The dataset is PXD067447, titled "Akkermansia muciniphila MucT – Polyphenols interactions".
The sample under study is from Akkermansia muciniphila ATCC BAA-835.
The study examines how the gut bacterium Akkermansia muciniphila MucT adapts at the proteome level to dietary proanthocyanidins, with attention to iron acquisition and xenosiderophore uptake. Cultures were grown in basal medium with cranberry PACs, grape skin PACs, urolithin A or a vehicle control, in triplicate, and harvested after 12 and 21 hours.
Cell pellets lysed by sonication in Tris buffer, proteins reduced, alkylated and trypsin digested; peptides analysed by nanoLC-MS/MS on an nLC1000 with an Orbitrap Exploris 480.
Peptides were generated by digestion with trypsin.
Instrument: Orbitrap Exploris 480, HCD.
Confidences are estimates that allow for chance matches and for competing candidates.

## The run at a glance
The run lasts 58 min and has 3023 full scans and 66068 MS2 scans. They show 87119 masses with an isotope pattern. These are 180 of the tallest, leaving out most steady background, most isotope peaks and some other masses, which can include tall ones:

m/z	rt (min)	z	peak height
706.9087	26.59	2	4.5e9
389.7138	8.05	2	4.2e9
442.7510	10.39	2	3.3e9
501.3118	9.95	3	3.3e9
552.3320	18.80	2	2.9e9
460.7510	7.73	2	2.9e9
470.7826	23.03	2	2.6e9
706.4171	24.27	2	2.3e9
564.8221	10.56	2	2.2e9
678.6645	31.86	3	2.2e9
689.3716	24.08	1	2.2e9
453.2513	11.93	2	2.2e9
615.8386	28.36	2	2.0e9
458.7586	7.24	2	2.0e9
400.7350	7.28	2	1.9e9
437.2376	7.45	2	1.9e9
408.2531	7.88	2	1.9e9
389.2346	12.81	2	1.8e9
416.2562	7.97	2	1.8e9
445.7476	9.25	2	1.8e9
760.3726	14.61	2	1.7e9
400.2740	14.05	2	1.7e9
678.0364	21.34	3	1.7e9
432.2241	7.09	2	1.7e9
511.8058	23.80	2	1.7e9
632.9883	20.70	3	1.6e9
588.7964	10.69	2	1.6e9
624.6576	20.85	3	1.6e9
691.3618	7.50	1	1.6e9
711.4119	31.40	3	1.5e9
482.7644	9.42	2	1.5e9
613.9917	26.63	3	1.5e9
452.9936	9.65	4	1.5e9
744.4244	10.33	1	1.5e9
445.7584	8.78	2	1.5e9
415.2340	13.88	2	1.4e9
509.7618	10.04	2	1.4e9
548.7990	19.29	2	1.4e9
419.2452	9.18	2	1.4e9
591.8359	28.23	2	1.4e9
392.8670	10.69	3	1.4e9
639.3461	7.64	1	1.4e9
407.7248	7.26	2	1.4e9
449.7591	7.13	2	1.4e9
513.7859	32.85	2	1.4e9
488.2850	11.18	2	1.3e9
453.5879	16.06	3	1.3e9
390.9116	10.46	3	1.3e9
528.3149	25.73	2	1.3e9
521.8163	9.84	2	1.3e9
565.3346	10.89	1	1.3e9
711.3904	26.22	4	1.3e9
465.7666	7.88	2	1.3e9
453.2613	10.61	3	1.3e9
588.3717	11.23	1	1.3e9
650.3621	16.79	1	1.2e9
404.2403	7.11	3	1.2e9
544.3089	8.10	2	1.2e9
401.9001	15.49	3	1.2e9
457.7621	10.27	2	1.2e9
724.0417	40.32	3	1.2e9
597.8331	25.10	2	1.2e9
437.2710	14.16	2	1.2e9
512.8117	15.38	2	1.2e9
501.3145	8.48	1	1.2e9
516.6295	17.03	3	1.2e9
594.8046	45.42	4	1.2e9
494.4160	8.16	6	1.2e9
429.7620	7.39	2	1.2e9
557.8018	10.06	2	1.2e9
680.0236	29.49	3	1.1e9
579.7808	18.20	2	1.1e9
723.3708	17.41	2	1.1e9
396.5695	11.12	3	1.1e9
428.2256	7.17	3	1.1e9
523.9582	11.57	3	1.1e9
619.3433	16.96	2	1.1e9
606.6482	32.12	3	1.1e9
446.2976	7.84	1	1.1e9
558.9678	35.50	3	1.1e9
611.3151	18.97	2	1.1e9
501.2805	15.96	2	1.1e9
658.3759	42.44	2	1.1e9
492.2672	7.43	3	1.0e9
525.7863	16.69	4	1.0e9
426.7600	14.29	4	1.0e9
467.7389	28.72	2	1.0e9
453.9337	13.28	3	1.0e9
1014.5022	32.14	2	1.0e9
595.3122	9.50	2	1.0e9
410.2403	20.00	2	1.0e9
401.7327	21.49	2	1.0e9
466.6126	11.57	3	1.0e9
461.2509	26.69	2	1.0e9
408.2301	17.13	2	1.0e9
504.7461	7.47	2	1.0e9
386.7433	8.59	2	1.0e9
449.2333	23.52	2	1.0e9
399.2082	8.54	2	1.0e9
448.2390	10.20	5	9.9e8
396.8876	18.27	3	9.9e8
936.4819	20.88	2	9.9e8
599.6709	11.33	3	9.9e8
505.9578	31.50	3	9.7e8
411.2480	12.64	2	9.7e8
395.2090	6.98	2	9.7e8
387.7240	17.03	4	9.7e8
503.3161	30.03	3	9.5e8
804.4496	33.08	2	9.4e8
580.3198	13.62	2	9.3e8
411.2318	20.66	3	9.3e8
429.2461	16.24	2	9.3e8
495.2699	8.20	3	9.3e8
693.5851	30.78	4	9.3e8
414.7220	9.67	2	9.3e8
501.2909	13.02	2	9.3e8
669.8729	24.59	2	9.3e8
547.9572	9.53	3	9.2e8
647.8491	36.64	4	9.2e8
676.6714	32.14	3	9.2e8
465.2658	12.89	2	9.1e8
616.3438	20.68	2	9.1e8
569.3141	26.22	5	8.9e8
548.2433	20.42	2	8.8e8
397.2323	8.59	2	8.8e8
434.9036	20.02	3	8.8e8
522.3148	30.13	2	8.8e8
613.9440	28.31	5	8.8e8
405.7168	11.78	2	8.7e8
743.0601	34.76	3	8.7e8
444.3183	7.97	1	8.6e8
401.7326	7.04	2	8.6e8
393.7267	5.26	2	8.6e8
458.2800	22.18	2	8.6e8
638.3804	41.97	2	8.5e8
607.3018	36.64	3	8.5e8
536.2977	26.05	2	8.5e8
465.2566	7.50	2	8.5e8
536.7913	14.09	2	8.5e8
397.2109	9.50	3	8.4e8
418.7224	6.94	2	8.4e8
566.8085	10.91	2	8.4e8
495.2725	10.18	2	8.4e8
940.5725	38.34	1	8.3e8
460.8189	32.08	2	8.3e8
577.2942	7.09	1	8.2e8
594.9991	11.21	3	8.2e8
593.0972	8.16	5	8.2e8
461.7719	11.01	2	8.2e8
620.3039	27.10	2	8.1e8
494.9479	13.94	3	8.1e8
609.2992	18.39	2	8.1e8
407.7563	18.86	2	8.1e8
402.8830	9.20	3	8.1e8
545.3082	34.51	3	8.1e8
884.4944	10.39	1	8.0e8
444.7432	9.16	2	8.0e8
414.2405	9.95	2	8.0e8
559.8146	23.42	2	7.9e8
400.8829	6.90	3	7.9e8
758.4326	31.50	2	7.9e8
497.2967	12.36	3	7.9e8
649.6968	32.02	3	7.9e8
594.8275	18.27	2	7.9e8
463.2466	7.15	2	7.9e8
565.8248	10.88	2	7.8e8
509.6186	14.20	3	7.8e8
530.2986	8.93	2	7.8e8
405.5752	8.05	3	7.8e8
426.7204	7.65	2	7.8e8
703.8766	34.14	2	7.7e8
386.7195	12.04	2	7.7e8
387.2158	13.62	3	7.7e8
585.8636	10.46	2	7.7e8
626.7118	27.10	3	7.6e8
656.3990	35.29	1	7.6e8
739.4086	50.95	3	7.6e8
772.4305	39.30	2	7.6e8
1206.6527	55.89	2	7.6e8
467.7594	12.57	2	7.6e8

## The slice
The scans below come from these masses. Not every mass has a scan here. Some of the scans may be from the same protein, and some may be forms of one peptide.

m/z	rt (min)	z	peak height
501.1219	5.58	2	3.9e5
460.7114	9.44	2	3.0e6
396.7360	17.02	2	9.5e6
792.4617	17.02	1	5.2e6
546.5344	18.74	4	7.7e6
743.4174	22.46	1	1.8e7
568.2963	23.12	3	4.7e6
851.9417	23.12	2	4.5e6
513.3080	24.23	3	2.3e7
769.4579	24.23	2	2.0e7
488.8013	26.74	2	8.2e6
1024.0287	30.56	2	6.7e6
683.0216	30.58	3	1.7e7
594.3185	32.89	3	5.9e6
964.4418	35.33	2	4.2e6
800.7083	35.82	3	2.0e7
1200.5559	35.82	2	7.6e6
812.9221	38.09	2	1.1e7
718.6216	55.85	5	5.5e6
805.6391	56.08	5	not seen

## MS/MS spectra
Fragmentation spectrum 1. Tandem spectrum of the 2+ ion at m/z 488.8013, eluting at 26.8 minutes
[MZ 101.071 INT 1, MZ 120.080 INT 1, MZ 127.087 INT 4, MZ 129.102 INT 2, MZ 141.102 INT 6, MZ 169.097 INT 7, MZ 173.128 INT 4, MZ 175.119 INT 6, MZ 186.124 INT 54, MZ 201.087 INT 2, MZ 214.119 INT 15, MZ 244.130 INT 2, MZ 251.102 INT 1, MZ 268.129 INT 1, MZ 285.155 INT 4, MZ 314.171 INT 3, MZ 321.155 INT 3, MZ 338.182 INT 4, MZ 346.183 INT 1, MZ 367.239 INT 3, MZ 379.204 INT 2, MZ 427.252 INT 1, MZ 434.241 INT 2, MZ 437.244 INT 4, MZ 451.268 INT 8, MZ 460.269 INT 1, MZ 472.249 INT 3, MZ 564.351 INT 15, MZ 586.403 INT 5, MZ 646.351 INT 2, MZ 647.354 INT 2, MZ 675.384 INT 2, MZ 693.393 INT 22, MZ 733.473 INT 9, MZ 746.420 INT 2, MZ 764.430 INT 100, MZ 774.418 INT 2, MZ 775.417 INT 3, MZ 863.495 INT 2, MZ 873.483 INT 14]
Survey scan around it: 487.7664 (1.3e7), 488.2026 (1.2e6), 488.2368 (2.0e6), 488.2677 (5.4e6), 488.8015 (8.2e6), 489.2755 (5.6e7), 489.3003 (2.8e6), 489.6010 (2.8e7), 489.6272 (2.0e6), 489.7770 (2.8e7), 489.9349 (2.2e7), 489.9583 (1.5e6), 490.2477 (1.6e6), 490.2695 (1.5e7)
Annotated peaks: 586.403 (y5); 733.473 (y6); 367.239 (y6++); 244.130 (b3); 129.102 (y1-H2O); 120.080 (Imm-F)
Top candidate: SGVFGLRLK 90%
Source protein: Amino-acid N-acetyltransferase (Amuc_2178, B2UPV7)
Likely interfering peptide: NVAEILYR (2+), giving 175.119 (y1); 214.119 (b2); 285.155 (b3); 338.182 (y2); 451.268 (y3); 564.351 (y4); 693.393 (y5); 764.430 (y6); 863.495 (y7)

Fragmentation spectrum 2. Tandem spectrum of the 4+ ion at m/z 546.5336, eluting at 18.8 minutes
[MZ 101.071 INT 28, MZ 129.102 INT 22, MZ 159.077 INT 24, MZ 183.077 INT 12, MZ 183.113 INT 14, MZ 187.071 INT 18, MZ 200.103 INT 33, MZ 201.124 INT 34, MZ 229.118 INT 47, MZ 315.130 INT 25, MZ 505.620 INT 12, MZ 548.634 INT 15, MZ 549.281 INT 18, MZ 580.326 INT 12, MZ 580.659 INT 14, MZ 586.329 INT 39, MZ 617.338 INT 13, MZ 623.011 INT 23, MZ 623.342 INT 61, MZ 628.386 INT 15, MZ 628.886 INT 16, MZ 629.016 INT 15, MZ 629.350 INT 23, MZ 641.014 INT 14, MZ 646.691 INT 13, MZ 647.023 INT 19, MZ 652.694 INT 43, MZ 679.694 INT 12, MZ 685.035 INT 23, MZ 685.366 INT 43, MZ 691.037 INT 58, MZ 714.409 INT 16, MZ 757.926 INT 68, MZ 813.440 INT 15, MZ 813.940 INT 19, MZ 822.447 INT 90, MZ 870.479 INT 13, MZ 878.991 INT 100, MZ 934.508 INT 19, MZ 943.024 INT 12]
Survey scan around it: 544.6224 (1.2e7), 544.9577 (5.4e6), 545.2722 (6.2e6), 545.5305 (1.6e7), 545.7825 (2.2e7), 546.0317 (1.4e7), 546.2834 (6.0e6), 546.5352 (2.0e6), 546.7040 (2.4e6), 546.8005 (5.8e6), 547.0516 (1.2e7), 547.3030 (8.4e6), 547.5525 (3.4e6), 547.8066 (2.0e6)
Annotated peaks: none made
Top candidate: no reliable match

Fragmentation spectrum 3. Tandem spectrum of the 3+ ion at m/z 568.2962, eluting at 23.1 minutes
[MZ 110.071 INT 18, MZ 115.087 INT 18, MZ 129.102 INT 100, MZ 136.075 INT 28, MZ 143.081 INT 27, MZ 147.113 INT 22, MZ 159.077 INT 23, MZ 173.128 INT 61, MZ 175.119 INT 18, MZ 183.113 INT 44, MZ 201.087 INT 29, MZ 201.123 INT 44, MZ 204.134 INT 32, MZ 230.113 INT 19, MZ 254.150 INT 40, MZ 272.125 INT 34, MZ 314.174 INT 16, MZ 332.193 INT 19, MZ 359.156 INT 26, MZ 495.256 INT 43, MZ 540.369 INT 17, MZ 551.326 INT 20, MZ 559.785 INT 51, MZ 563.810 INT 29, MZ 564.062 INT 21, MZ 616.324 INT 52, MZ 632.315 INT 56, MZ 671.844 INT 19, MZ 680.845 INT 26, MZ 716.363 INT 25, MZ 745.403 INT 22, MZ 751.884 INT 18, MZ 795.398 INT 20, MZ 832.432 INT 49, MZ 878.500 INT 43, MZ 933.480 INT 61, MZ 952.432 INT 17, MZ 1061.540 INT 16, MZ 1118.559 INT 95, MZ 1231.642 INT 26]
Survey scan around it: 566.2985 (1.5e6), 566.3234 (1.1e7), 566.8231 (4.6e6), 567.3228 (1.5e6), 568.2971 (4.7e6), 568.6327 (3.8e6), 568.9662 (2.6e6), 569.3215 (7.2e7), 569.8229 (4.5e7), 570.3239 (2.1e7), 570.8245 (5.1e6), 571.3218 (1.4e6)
Annotated peaks: 147.113 (y1); 204.134 (y2); 332.193 (y3); 495.256 (y4); 632.315 (y5); 745.403 (y6); 832.432 (y7); 933.480 (y8); 1061.540 (y9); 1118.559 (y10); 559.785 (y10++); 1231.642 (y11); 616.324 (y11++); 680.845 (y12++); 716.363 (y13++); 751.884 (y14++); 795.398 (y15++); 201.123 (b2); 129.102 (y1-H2O); 671.844 (y12-H2O++); 183.113 (b2-H2O); 254.150 (b3-H2O); 173.128 (a2); 115.087 (int(AA-CO)); 143.081 (int(AA)); 159.077 (int(SA)); 201.087 (int(AE)); 230.113 (int(QT)); 272.125 (int(AAE)); 359.156 (int(SAAE)); 110.071 (Imm-H); 136.075 (Imm-Y)
Top candidate: LSAAELGQTSIHYQGK 99%
Source protein: ROK family protein (Amuc_1094, B2UR35)

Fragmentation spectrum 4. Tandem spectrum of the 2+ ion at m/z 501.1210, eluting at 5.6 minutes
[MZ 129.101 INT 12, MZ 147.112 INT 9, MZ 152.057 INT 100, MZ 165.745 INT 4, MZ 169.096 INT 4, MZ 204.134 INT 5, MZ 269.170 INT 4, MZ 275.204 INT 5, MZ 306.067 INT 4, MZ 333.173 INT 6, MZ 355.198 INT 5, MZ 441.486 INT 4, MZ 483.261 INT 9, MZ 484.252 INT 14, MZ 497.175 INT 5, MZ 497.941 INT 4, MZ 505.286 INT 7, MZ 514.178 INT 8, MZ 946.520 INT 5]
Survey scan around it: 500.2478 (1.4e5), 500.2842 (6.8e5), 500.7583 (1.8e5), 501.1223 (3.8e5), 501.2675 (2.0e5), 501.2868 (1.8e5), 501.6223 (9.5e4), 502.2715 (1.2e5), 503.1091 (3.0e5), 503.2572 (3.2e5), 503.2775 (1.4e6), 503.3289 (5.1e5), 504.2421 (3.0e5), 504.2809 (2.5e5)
Annotated peaks: none made
Top candidate: unknown

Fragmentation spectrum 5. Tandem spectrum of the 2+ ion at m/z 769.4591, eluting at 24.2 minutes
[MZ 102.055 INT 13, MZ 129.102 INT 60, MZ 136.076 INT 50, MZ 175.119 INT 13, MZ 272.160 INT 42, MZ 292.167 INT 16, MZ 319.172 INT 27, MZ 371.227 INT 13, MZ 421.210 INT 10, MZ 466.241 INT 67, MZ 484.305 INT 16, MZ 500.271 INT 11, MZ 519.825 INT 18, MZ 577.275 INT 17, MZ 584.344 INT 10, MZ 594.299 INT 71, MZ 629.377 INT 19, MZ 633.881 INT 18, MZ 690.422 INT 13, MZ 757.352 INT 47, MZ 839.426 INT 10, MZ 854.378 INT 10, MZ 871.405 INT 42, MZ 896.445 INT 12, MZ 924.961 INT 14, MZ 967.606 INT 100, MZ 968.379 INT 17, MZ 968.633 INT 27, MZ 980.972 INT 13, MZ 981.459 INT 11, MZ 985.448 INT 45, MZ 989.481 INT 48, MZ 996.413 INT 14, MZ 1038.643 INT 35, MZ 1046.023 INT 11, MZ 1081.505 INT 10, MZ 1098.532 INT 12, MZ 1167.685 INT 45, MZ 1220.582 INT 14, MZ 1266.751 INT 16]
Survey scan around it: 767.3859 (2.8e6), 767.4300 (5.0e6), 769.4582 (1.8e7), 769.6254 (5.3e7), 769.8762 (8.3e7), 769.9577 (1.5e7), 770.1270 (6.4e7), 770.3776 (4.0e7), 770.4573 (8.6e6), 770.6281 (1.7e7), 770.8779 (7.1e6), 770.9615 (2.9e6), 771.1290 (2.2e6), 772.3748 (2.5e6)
Annotated peaks: 175.119 (y1); 629.377 (y6); 967.606 (y9); 484.305 (y9++); 1038.643 (y10); 519.825 (y10++); 1167.685 (y11); 584.344 (y11++); 1266.751 (y12); 633.881 (y12++); 690.422 (y13++); 272.160 (b3); 371.227 (b4); 500.271 (b5); 102.055 (Imm-E)
Top candidate: SALVEAPLKGGQLVR 99%
Source protein: Amino-acid N-acetyltransferase (Amuc_2178, B2UPV7)
Likely interfering peptide: YKESQKDNGGIKESLNGELNNYQFSGR (4+), giving 292.167 (b2); 319.172 (y3); 421.210 (b3); 466.241 (y4); 594.299 (y5); 871.405 (y7); 985.448 (y8); 1098.532 (y9)

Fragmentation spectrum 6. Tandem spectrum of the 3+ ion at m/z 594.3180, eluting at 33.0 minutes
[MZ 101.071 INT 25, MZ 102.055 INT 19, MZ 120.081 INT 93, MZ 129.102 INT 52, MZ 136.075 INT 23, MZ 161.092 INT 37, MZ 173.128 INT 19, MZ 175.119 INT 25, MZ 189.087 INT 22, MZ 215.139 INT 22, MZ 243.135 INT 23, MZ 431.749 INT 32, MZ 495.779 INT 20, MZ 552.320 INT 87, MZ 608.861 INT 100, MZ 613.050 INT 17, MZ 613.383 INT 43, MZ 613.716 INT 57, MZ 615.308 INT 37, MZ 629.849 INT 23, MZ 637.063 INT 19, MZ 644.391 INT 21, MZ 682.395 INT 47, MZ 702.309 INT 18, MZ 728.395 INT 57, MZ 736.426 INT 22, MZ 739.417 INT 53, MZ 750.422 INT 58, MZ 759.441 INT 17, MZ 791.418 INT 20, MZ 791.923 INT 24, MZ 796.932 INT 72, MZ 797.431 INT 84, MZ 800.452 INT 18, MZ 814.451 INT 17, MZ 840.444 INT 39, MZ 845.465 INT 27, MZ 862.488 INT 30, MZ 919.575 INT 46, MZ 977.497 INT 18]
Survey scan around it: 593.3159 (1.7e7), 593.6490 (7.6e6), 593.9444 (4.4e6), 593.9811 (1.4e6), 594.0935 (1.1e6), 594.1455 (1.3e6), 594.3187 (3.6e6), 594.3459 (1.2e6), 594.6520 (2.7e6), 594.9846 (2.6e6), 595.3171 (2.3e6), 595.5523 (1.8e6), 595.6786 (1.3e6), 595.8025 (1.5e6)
Annotated peaks: 175.119 (y1); 862.488 (y7); 431.749 (y7++); 495.779 (y8++); 552.320 (y9++); 608.861 (y10++); 682.395 (y11++); 739.417 (y12++); 796.932 (y13++); 840.444 (y14++); 189.087 (b2); 845.465 (y7-NH3); 161.092 (a2); 101.071 (Imm-Q); 120.081 (Imm-F); 797.431 (y13++ isotope)
Top candidate: TSDNFILQPVFSTRR 99%
Source protein: Type II and III secretion system protein (Amuc_1638, B2UM14)

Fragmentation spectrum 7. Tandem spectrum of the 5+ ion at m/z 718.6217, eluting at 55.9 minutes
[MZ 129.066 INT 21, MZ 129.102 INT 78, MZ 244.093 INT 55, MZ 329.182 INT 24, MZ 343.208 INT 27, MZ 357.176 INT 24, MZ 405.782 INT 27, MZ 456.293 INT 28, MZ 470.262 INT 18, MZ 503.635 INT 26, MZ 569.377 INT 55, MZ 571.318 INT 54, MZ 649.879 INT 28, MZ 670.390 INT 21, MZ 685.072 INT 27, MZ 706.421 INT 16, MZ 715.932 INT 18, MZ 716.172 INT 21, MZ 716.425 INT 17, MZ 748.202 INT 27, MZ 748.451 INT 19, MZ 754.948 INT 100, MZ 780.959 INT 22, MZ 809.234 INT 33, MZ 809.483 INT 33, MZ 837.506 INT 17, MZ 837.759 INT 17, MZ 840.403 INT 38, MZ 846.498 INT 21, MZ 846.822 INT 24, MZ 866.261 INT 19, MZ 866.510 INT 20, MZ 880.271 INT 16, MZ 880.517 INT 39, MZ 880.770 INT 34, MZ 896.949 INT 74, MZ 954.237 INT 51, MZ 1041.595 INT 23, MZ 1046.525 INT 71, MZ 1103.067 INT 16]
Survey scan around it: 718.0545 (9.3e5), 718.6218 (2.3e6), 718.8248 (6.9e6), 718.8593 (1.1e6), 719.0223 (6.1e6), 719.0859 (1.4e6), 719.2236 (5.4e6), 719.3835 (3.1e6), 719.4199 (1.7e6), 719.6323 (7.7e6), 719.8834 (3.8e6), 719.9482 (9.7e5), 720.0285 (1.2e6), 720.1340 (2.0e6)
Annotated peaks: 343.208 (y3); 456.293 (y4); 569.377 (y5); 405.782 (y7++); 649.879 (y11++); 706.421 (y12++); 754.948 (y13++); 503.635 (y13+++); 846.498 (y21+++); 954.237 (y24+++); 129.066 (b2); 244.093 (b3); 357.176 (b4); 470.262 (b5); 329.182 (a4)
Top candidate: AGDLLMKPLLENLRKQLFPLLMEDLKILPAR 90%
Source protein: ROK family protein (Amuc_1094, B2UR35)

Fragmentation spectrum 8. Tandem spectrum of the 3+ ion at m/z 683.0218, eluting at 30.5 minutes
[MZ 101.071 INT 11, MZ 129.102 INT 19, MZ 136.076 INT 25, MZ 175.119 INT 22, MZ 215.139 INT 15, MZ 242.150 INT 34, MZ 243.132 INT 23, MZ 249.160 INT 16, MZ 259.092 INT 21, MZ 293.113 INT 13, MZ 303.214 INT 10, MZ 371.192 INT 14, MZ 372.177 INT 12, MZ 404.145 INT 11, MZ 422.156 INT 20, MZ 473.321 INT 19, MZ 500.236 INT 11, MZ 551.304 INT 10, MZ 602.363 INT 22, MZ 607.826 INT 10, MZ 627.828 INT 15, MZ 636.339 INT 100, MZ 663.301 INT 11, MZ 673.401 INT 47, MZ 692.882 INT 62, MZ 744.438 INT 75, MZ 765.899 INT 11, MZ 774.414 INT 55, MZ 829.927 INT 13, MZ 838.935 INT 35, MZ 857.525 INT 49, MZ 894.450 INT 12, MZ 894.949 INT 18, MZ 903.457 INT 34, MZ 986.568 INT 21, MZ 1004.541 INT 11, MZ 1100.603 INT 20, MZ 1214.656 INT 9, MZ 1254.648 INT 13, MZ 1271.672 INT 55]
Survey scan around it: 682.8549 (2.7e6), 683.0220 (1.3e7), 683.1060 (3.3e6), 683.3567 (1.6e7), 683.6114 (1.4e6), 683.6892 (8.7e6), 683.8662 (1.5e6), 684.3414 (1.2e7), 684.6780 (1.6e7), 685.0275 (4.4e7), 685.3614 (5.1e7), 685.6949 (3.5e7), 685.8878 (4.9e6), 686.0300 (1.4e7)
Annotated peaks: 175.119 (y1); 303.214 (y2); 473.321 (y4); 602.363 (y5); 673.401 (y6); 744.438 (y7); 857.525 (y8); 986.568 (y9); 1100.603 (y10); 1214.656 (y11); 607.826 (y11++); 1271.672 (y12); 636.339 (y12++); 692.882 (y13++); 774.414 (y14++); 838.935 (y15++); 903.457 (y16++); 242.150 (b3); 371.192 (b4); 500.236 (b5); 663.301 (b6); 1254.648 (y12-NH3); 627.828 (y12-NH3++); 765.899 (y14-NH3++); 829.927 (y15-H2O++); 894.450 (y16-H2O++); 894.949 (y16-NH3++); 101.071 (a2); 215.139 (int(IE-CO)); 243.132 (int(IE)); 259.092 (int(EE)); 293.113 (int(EY)); 372.177 (int(IEE)); 404.145 (int(EEY-H2O)); 422.156 (int(EEY)); 136.076 (Imm-Y)
Top candidate: GAIEEYIGNNELAAEAVKR 99%
Source protein: ROK family protein (Amuc_1094, B2UR35)

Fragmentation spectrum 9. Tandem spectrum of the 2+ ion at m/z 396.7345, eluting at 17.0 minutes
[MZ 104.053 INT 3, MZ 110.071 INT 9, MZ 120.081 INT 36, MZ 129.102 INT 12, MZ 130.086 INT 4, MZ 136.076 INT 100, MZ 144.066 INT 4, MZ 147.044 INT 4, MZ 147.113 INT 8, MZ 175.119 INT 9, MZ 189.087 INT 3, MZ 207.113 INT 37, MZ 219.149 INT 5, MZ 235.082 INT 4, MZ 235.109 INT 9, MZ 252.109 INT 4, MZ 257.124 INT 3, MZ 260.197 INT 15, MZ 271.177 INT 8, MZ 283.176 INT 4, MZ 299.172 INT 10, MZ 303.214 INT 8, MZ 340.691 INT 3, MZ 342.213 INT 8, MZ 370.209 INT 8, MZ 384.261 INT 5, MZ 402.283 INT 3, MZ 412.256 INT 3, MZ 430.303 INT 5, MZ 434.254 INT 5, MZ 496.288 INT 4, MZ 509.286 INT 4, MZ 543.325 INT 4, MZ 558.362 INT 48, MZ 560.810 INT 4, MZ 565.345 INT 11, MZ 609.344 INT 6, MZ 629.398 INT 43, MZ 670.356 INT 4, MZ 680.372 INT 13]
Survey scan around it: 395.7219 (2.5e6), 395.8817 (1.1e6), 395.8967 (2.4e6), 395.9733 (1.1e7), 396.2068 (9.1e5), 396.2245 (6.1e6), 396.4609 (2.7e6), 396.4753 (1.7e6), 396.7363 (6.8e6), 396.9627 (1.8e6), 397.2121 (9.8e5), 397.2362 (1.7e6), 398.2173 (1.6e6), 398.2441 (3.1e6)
Annotated peaks: 147.113 (y1); 260.197 (y2); 430.303 (y4); 558.362 (y6); 629.398 (y7); 235.109 (b2); 129.102 (y1-H2O); 130.086 (y1-NH3); 207.113 (a2); 257.124 (int(AGAG)); 299.172 (int(GAGI)); 136.076 (Imm-Y)
Top candidate: YAGAGIIK 99%
Source protein: ROK family protein (Amuc_1094, B2UR35)

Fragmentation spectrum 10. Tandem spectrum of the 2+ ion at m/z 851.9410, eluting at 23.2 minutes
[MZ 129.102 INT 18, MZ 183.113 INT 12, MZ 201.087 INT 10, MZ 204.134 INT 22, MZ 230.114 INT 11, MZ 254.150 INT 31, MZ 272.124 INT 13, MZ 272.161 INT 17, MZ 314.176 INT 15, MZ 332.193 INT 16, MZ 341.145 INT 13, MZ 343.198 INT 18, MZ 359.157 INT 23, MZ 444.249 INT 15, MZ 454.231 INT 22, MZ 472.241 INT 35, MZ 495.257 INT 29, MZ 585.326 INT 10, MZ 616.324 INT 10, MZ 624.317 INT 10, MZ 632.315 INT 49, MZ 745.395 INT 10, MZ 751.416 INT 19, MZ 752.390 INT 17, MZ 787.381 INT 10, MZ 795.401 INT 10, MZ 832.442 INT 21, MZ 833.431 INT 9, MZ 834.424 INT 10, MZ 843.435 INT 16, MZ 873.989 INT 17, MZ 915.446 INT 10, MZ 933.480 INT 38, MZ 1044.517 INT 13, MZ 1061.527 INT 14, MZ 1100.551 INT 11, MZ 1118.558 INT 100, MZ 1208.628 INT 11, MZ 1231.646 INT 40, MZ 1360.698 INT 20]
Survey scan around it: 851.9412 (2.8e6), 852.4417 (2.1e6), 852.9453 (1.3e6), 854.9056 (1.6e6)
The same neutral mass as scan 3, at another charge and at about the same time. Recurring here: that scan's y5, y6, y8, y9, y10, y11, y11++ and y15++.
Annotated peaks: 204.134 (y2); 332.193 (y3); 495.257 (y4); 632.315 (y5); 745.395 (y6); 933.480 (y8); 1061.527 (y9); 1118.558 (y10); 1231.646 (y11); 616.324 (y11++); 1360.698 (y12); 795.401 (y15++); 272.161 (b3); 343.198 (b4); 472.241 (b5); 585.326 (b6); 1208.628 (b12); 129.102 (y1-H2O); 1044.517 (y9-NH3); 1100.551 (y10-H2O); 183.113 (b2-H2O); 254.150 (b3-H2O); 454.231 (b5-H2O); 752.390 (b8-H2O); 444.249 (a5); 843.435 (precursor-NH3++); 201.087 (int(AE)); 230.114 (int(QT)); 272.124 (int(AAE)); 359.157 (int(SAAE))
Top candidate: LSAAELGQTSIHYQGK 99%
Source protein: ROK family protein (Amuc_1094, B2UR35)

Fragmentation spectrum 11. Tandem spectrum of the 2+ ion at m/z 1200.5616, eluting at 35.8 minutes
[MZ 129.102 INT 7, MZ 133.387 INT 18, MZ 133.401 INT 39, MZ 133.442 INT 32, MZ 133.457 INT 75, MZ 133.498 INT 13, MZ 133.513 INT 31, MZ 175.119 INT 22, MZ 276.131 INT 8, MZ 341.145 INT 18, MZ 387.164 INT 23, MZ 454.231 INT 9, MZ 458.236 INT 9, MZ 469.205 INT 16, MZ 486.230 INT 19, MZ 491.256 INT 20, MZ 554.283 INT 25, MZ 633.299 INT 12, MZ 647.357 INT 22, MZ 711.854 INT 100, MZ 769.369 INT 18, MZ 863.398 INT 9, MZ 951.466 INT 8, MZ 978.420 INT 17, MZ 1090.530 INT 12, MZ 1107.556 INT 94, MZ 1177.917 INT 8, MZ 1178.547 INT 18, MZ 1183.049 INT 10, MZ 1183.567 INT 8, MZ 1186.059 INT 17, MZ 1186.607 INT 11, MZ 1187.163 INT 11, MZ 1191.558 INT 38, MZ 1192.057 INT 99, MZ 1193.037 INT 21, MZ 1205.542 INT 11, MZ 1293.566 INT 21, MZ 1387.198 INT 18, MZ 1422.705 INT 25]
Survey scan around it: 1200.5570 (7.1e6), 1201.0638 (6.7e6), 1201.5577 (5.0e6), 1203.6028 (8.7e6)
Annotated peaks: 175.119 (y1); 491.256 (y5); 647.357 (y6); 1107.556 (y10); 1422.705 (y13); 711.854 (y13++); 769.369 (y14++); 387.164 (b4); 486.230 (b5); 633.299 (b6); 863.398 (b8); 978.420 (b9); 1178.547 (b11); 1293.566 (b12); 1090.530 (y10-NH3); 469.205 (b5-NH3); 458.236 (a5); 1191.558 (precursor-H2O++); 1192.057 (precursor-NH3++)
Top candidate: SGNQVFTEDSIDSMIERGTSAR 90%
Source protein: Type II and III secretion system protein (Amuc_1638, B2UM14)

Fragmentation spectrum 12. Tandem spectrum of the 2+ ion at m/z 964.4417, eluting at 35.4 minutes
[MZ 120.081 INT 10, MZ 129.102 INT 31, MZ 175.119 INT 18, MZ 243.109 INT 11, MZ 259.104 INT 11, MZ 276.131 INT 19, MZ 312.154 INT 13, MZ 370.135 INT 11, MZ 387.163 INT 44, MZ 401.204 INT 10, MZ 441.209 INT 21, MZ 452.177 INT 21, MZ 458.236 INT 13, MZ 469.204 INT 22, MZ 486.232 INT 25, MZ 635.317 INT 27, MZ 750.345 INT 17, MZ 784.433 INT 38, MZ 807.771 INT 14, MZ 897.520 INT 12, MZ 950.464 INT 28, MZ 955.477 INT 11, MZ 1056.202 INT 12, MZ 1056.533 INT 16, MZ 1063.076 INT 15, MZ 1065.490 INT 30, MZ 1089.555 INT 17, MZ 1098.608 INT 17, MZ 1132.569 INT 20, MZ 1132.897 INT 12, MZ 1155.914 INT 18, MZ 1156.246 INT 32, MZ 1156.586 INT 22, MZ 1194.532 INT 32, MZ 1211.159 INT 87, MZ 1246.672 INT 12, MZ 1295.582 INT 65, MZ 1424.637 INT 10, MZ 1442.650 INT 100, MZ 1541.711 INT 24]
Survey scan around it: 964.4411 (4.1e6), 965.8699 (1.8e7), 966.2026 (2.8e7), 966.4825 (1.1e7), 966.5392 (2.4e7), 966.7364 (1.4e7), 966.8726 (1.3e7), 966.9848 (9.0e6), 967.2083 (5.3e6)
Against scan 11, this peptide measures about 472.24 Da lighter. Shared peaks include that scan's b4, b5 and y1. Moved by the same mass: scan 11's y10 to 635.317 (y5 here), y13 to 950.464 (y8 here).
Annotated peaks: 175.119 (y1); 635.317 (y5); 750.345 (y6); 950.464 (y8); 1065.490 (y9); 1194.532 (y10); 1295.582 (y11); 1442.650 (y12); 1541.711 (y13); 259.104 (b3); 387.163 (b4); 486.232 (b5); 1424.637 (y12-H2O); 370.135 (b4-NH3); 469.204 (b5-NH3); 458.236 (a5); 243.109 (int(NQ)); 120.081 (Imm-F)
Top candidate: SGNQVFTEDSIDSMIER 99%
Source protein: Type II and III secretion system protein (Amuc_1638, B2UM14)

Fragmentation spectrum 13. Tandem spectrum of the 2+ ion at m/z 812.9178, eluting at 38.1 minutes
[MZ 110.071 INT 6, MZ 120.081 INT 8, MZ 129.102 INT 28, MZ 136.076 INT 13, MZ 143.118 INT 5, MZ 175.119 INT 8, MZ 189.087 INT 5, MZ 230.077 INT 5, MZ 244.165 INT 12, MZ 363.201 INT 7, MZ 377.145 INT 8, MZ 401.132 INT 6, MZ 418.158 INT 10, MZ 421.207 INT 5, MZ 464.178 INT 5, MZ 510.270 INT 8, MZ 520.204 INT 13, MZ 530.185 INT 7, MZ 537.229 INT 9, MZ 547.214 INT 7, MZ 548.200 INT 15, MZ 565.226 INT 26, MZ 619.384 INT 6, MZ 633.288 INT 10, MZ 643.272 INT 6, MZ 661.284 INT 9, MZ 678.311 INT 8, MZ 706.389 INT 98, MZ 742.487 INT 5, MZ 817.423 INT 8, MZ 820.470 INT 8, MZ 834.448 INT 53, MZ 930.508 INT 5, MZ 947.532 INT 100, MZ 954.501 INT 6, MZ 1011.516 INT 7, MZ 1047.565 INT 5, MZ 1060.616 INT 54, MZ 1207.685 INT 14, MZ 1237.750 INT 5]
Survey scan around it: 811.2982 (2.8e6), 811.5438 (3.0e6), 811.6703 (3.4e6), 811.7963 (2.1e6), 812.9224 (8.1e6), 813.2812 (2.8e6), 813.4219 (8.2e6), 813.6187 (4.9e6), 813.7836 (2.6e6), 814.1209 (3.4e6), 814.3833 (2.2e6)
Relative to scan 6, this peptide measures about 156.11 Da lighter. Shared peaks include scan 6's b2 and y1. Shifted by that mass: that scan's y7 to 706.389 (y6 here).
Annotated peaks: 175.119 (y1); 363.201 (y3); 510.270 (y4); 706.389 (y6); 834.448 (y7); 947.532 (y8); 1060.616 (y9); 1207.685 (y10); 189.087 (b2); 418.158 (b4); 565.226 (b5); 678.311 (b6); 817.423 (y7-NH3); 930.508 (y8-NH3); 401.132 (b4-NH3); 547.214 (b5-H2O); 548.200 (b5-NH3); 661.284 (b6-NH3); 537.229 (a5); 230.077 (int(DN)); 377.145 (int(DNF)); 464.178 (int(SDNF)); 120.081 (Imm-F)
Top candidate: TSDNFILQPVFSTR 99%
Source protein: Type II and III secretion system protein (Amuc_1638, B2UM14)

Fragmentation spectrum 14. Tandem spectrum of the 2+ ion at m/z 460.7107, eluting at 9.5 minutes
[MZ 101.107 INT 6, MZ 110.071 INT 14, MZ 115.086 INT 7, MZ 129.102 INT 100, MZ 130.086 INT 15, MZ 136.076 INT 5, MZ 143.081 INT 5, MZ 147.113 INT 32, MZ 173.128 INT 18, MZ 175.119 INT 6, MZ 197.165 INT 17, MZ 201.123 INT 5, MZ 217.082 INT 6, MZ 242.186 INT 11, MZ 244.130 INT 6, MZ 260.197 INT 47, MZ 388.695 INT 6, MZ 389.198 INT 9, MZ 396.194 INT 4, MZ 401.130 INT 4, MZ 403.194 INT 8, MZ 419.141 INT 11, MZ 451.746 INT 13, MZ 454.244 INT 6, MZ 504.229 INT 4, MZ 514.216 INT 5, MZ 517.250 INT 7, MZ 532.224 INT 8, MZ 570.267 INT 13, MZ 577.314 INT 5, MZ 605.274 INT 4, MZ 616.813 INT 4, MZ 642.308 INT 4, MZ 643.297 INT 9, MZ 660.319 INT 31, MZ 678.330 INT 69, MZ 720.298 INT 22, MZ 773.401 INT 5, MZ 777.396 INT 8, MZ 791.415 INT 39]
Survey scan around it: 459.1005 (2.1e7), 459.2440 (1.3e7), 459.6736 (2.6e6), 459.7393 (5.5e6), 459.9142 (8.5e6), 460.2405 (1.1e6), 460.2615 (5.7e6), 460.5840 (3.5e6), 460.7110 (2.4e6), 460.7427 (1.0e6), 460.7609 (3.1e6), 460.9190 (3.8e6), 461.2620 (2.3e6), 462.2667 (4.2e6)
Annotated peaks: 175.119 (y1); 605.274 (y5); 720.298 (y6); 201.123 (b2); 173.128 (a2)
Top candidate: TVDECTPR 90%
Source protein: ROK family protein (Amuc_1094, B2UR35)
Likely interfering peptide: KISESDLK (2+), giving 147.113 (y1); 242.186 (b2); 260.197 (y2); 660.319 (b6); 678.330 (y6); 773.401 (b7); 791.415 (y7)

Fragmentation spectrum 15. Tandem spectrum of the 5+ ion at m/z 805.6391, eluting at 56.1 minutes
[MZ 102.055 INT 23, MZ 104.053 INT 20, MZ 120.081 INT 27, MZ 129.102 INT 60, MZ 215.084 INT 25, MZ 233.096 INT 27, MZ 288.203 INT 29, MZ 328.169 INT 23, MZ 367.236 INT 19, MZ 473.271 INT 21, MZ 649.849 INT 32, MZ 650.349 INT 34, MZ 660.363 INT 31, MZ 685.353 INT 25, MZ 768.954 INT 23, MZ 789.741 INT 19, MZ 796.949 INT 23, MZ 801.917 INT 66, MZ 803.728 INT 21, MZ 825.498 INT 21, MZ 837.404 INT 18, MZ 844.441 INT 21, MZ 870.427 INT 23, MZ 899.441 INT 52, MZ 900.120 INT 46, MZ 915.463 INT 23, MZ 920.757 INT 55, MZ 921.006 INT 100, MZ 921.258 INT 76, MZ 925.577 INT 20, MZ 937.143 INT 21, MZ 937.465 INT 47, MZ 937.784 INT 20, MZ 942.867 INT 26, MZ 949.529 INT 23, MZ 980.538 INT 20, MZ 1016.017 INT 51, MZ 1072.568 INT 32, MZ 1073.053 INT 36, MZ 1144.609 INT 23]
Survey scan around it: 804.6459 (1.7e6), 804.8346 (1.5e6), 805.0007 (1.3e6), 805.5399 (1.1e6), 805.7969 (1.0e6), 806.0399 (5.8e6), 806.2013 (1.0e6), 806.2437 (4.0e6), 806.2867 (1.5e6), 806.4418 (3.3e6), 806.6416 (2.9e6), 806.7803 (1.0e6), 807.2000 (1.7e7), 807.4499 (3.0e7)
Annotated peaks: none made
Top candidate: no confident match

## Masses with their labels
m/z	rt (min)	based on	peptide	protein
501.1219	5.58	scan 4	not assigned	-
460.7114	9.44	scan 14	TVDECTPR	ROK family protein (B2UR35)
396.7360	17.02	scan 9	YAGAGIIK	ROK family protein (B2UR35)
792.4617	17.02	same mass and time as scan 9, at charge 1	YAGAGIIK	ROK family protein (B2UR35)
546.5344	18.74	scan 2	not assigned	-
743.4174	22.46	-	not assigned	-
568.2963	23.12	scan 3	LSAAELGQTSIHYQGK	ROK family protein (B2UR35)
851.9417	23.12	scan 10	LSAAELGQTSIHYQGK	ROK family protein (B2UR35)
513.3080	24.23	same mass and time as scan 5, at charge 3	SALVEAPLKGGQLVR	Amino-acid N-acetyltransferase (B2UPV7)
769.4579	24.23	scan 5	SALVEAPLKGGQLVR	Amino-acid N-acetyltransferase (B2UPV7)
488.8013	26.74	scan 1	SGVFGLRLK	Amino-acid N-acetyltransferase (B2UPV7)
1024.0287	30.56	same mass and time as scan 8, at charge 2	GAIEEYIGNNELAAEAVKR	ROK family protein (B2UR35)
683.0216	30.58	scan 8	GAIEEYIGNNELAAEAVKR	ROK family protein (B2UR35)
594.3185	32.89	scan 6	TSDNFILQPVFSTRR	Type II and III secretion system protein (B2UM14)
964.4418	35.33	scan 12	SGNQVFTEDSIDSMIER	Type II and III secretion system protein (B2UM14)
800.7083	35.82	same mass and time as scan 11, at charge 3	SGNQVFTEDSIDSMIERGTSAR	Type II and III secretion system protein (B2UM14)
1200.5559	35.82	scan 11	SGNQVFTEDSIDSMIERGTSAR	Type II and III secretion system protein (B2UM14)
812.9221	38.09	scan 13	TSDNFILQPVFSTR	Type II and III secretion system protein (B2UM14)
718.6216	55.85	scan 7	AGDLLMKPLLENLRKQLFPLLMEDLKILPAR	ROK family protein (B2UR35)
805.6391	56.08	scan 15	not assigned	-

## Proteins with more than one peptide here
- Scans 1 and 5: 2 peptides of Amino-acid N-acetyltransferase (Amuc_2178, B2UPV7). These scans cover residues 67-81 and 344-352 of its 352 residues.
- Scans 3, 7, 8, 9, 10 and 14: 5 peptides of ROK family protein (Amuc_1094, B2UR35). These scans cover residues 159-174, 182-216 and 265-295 of its 332 residues.
- Scans 6, 11, 12 and 13: 4 peptides of Type II and III secretion system protein (Amuc_1638, B2UM14). These scans cover residues 530-551 and 722-736 of its 833 residues.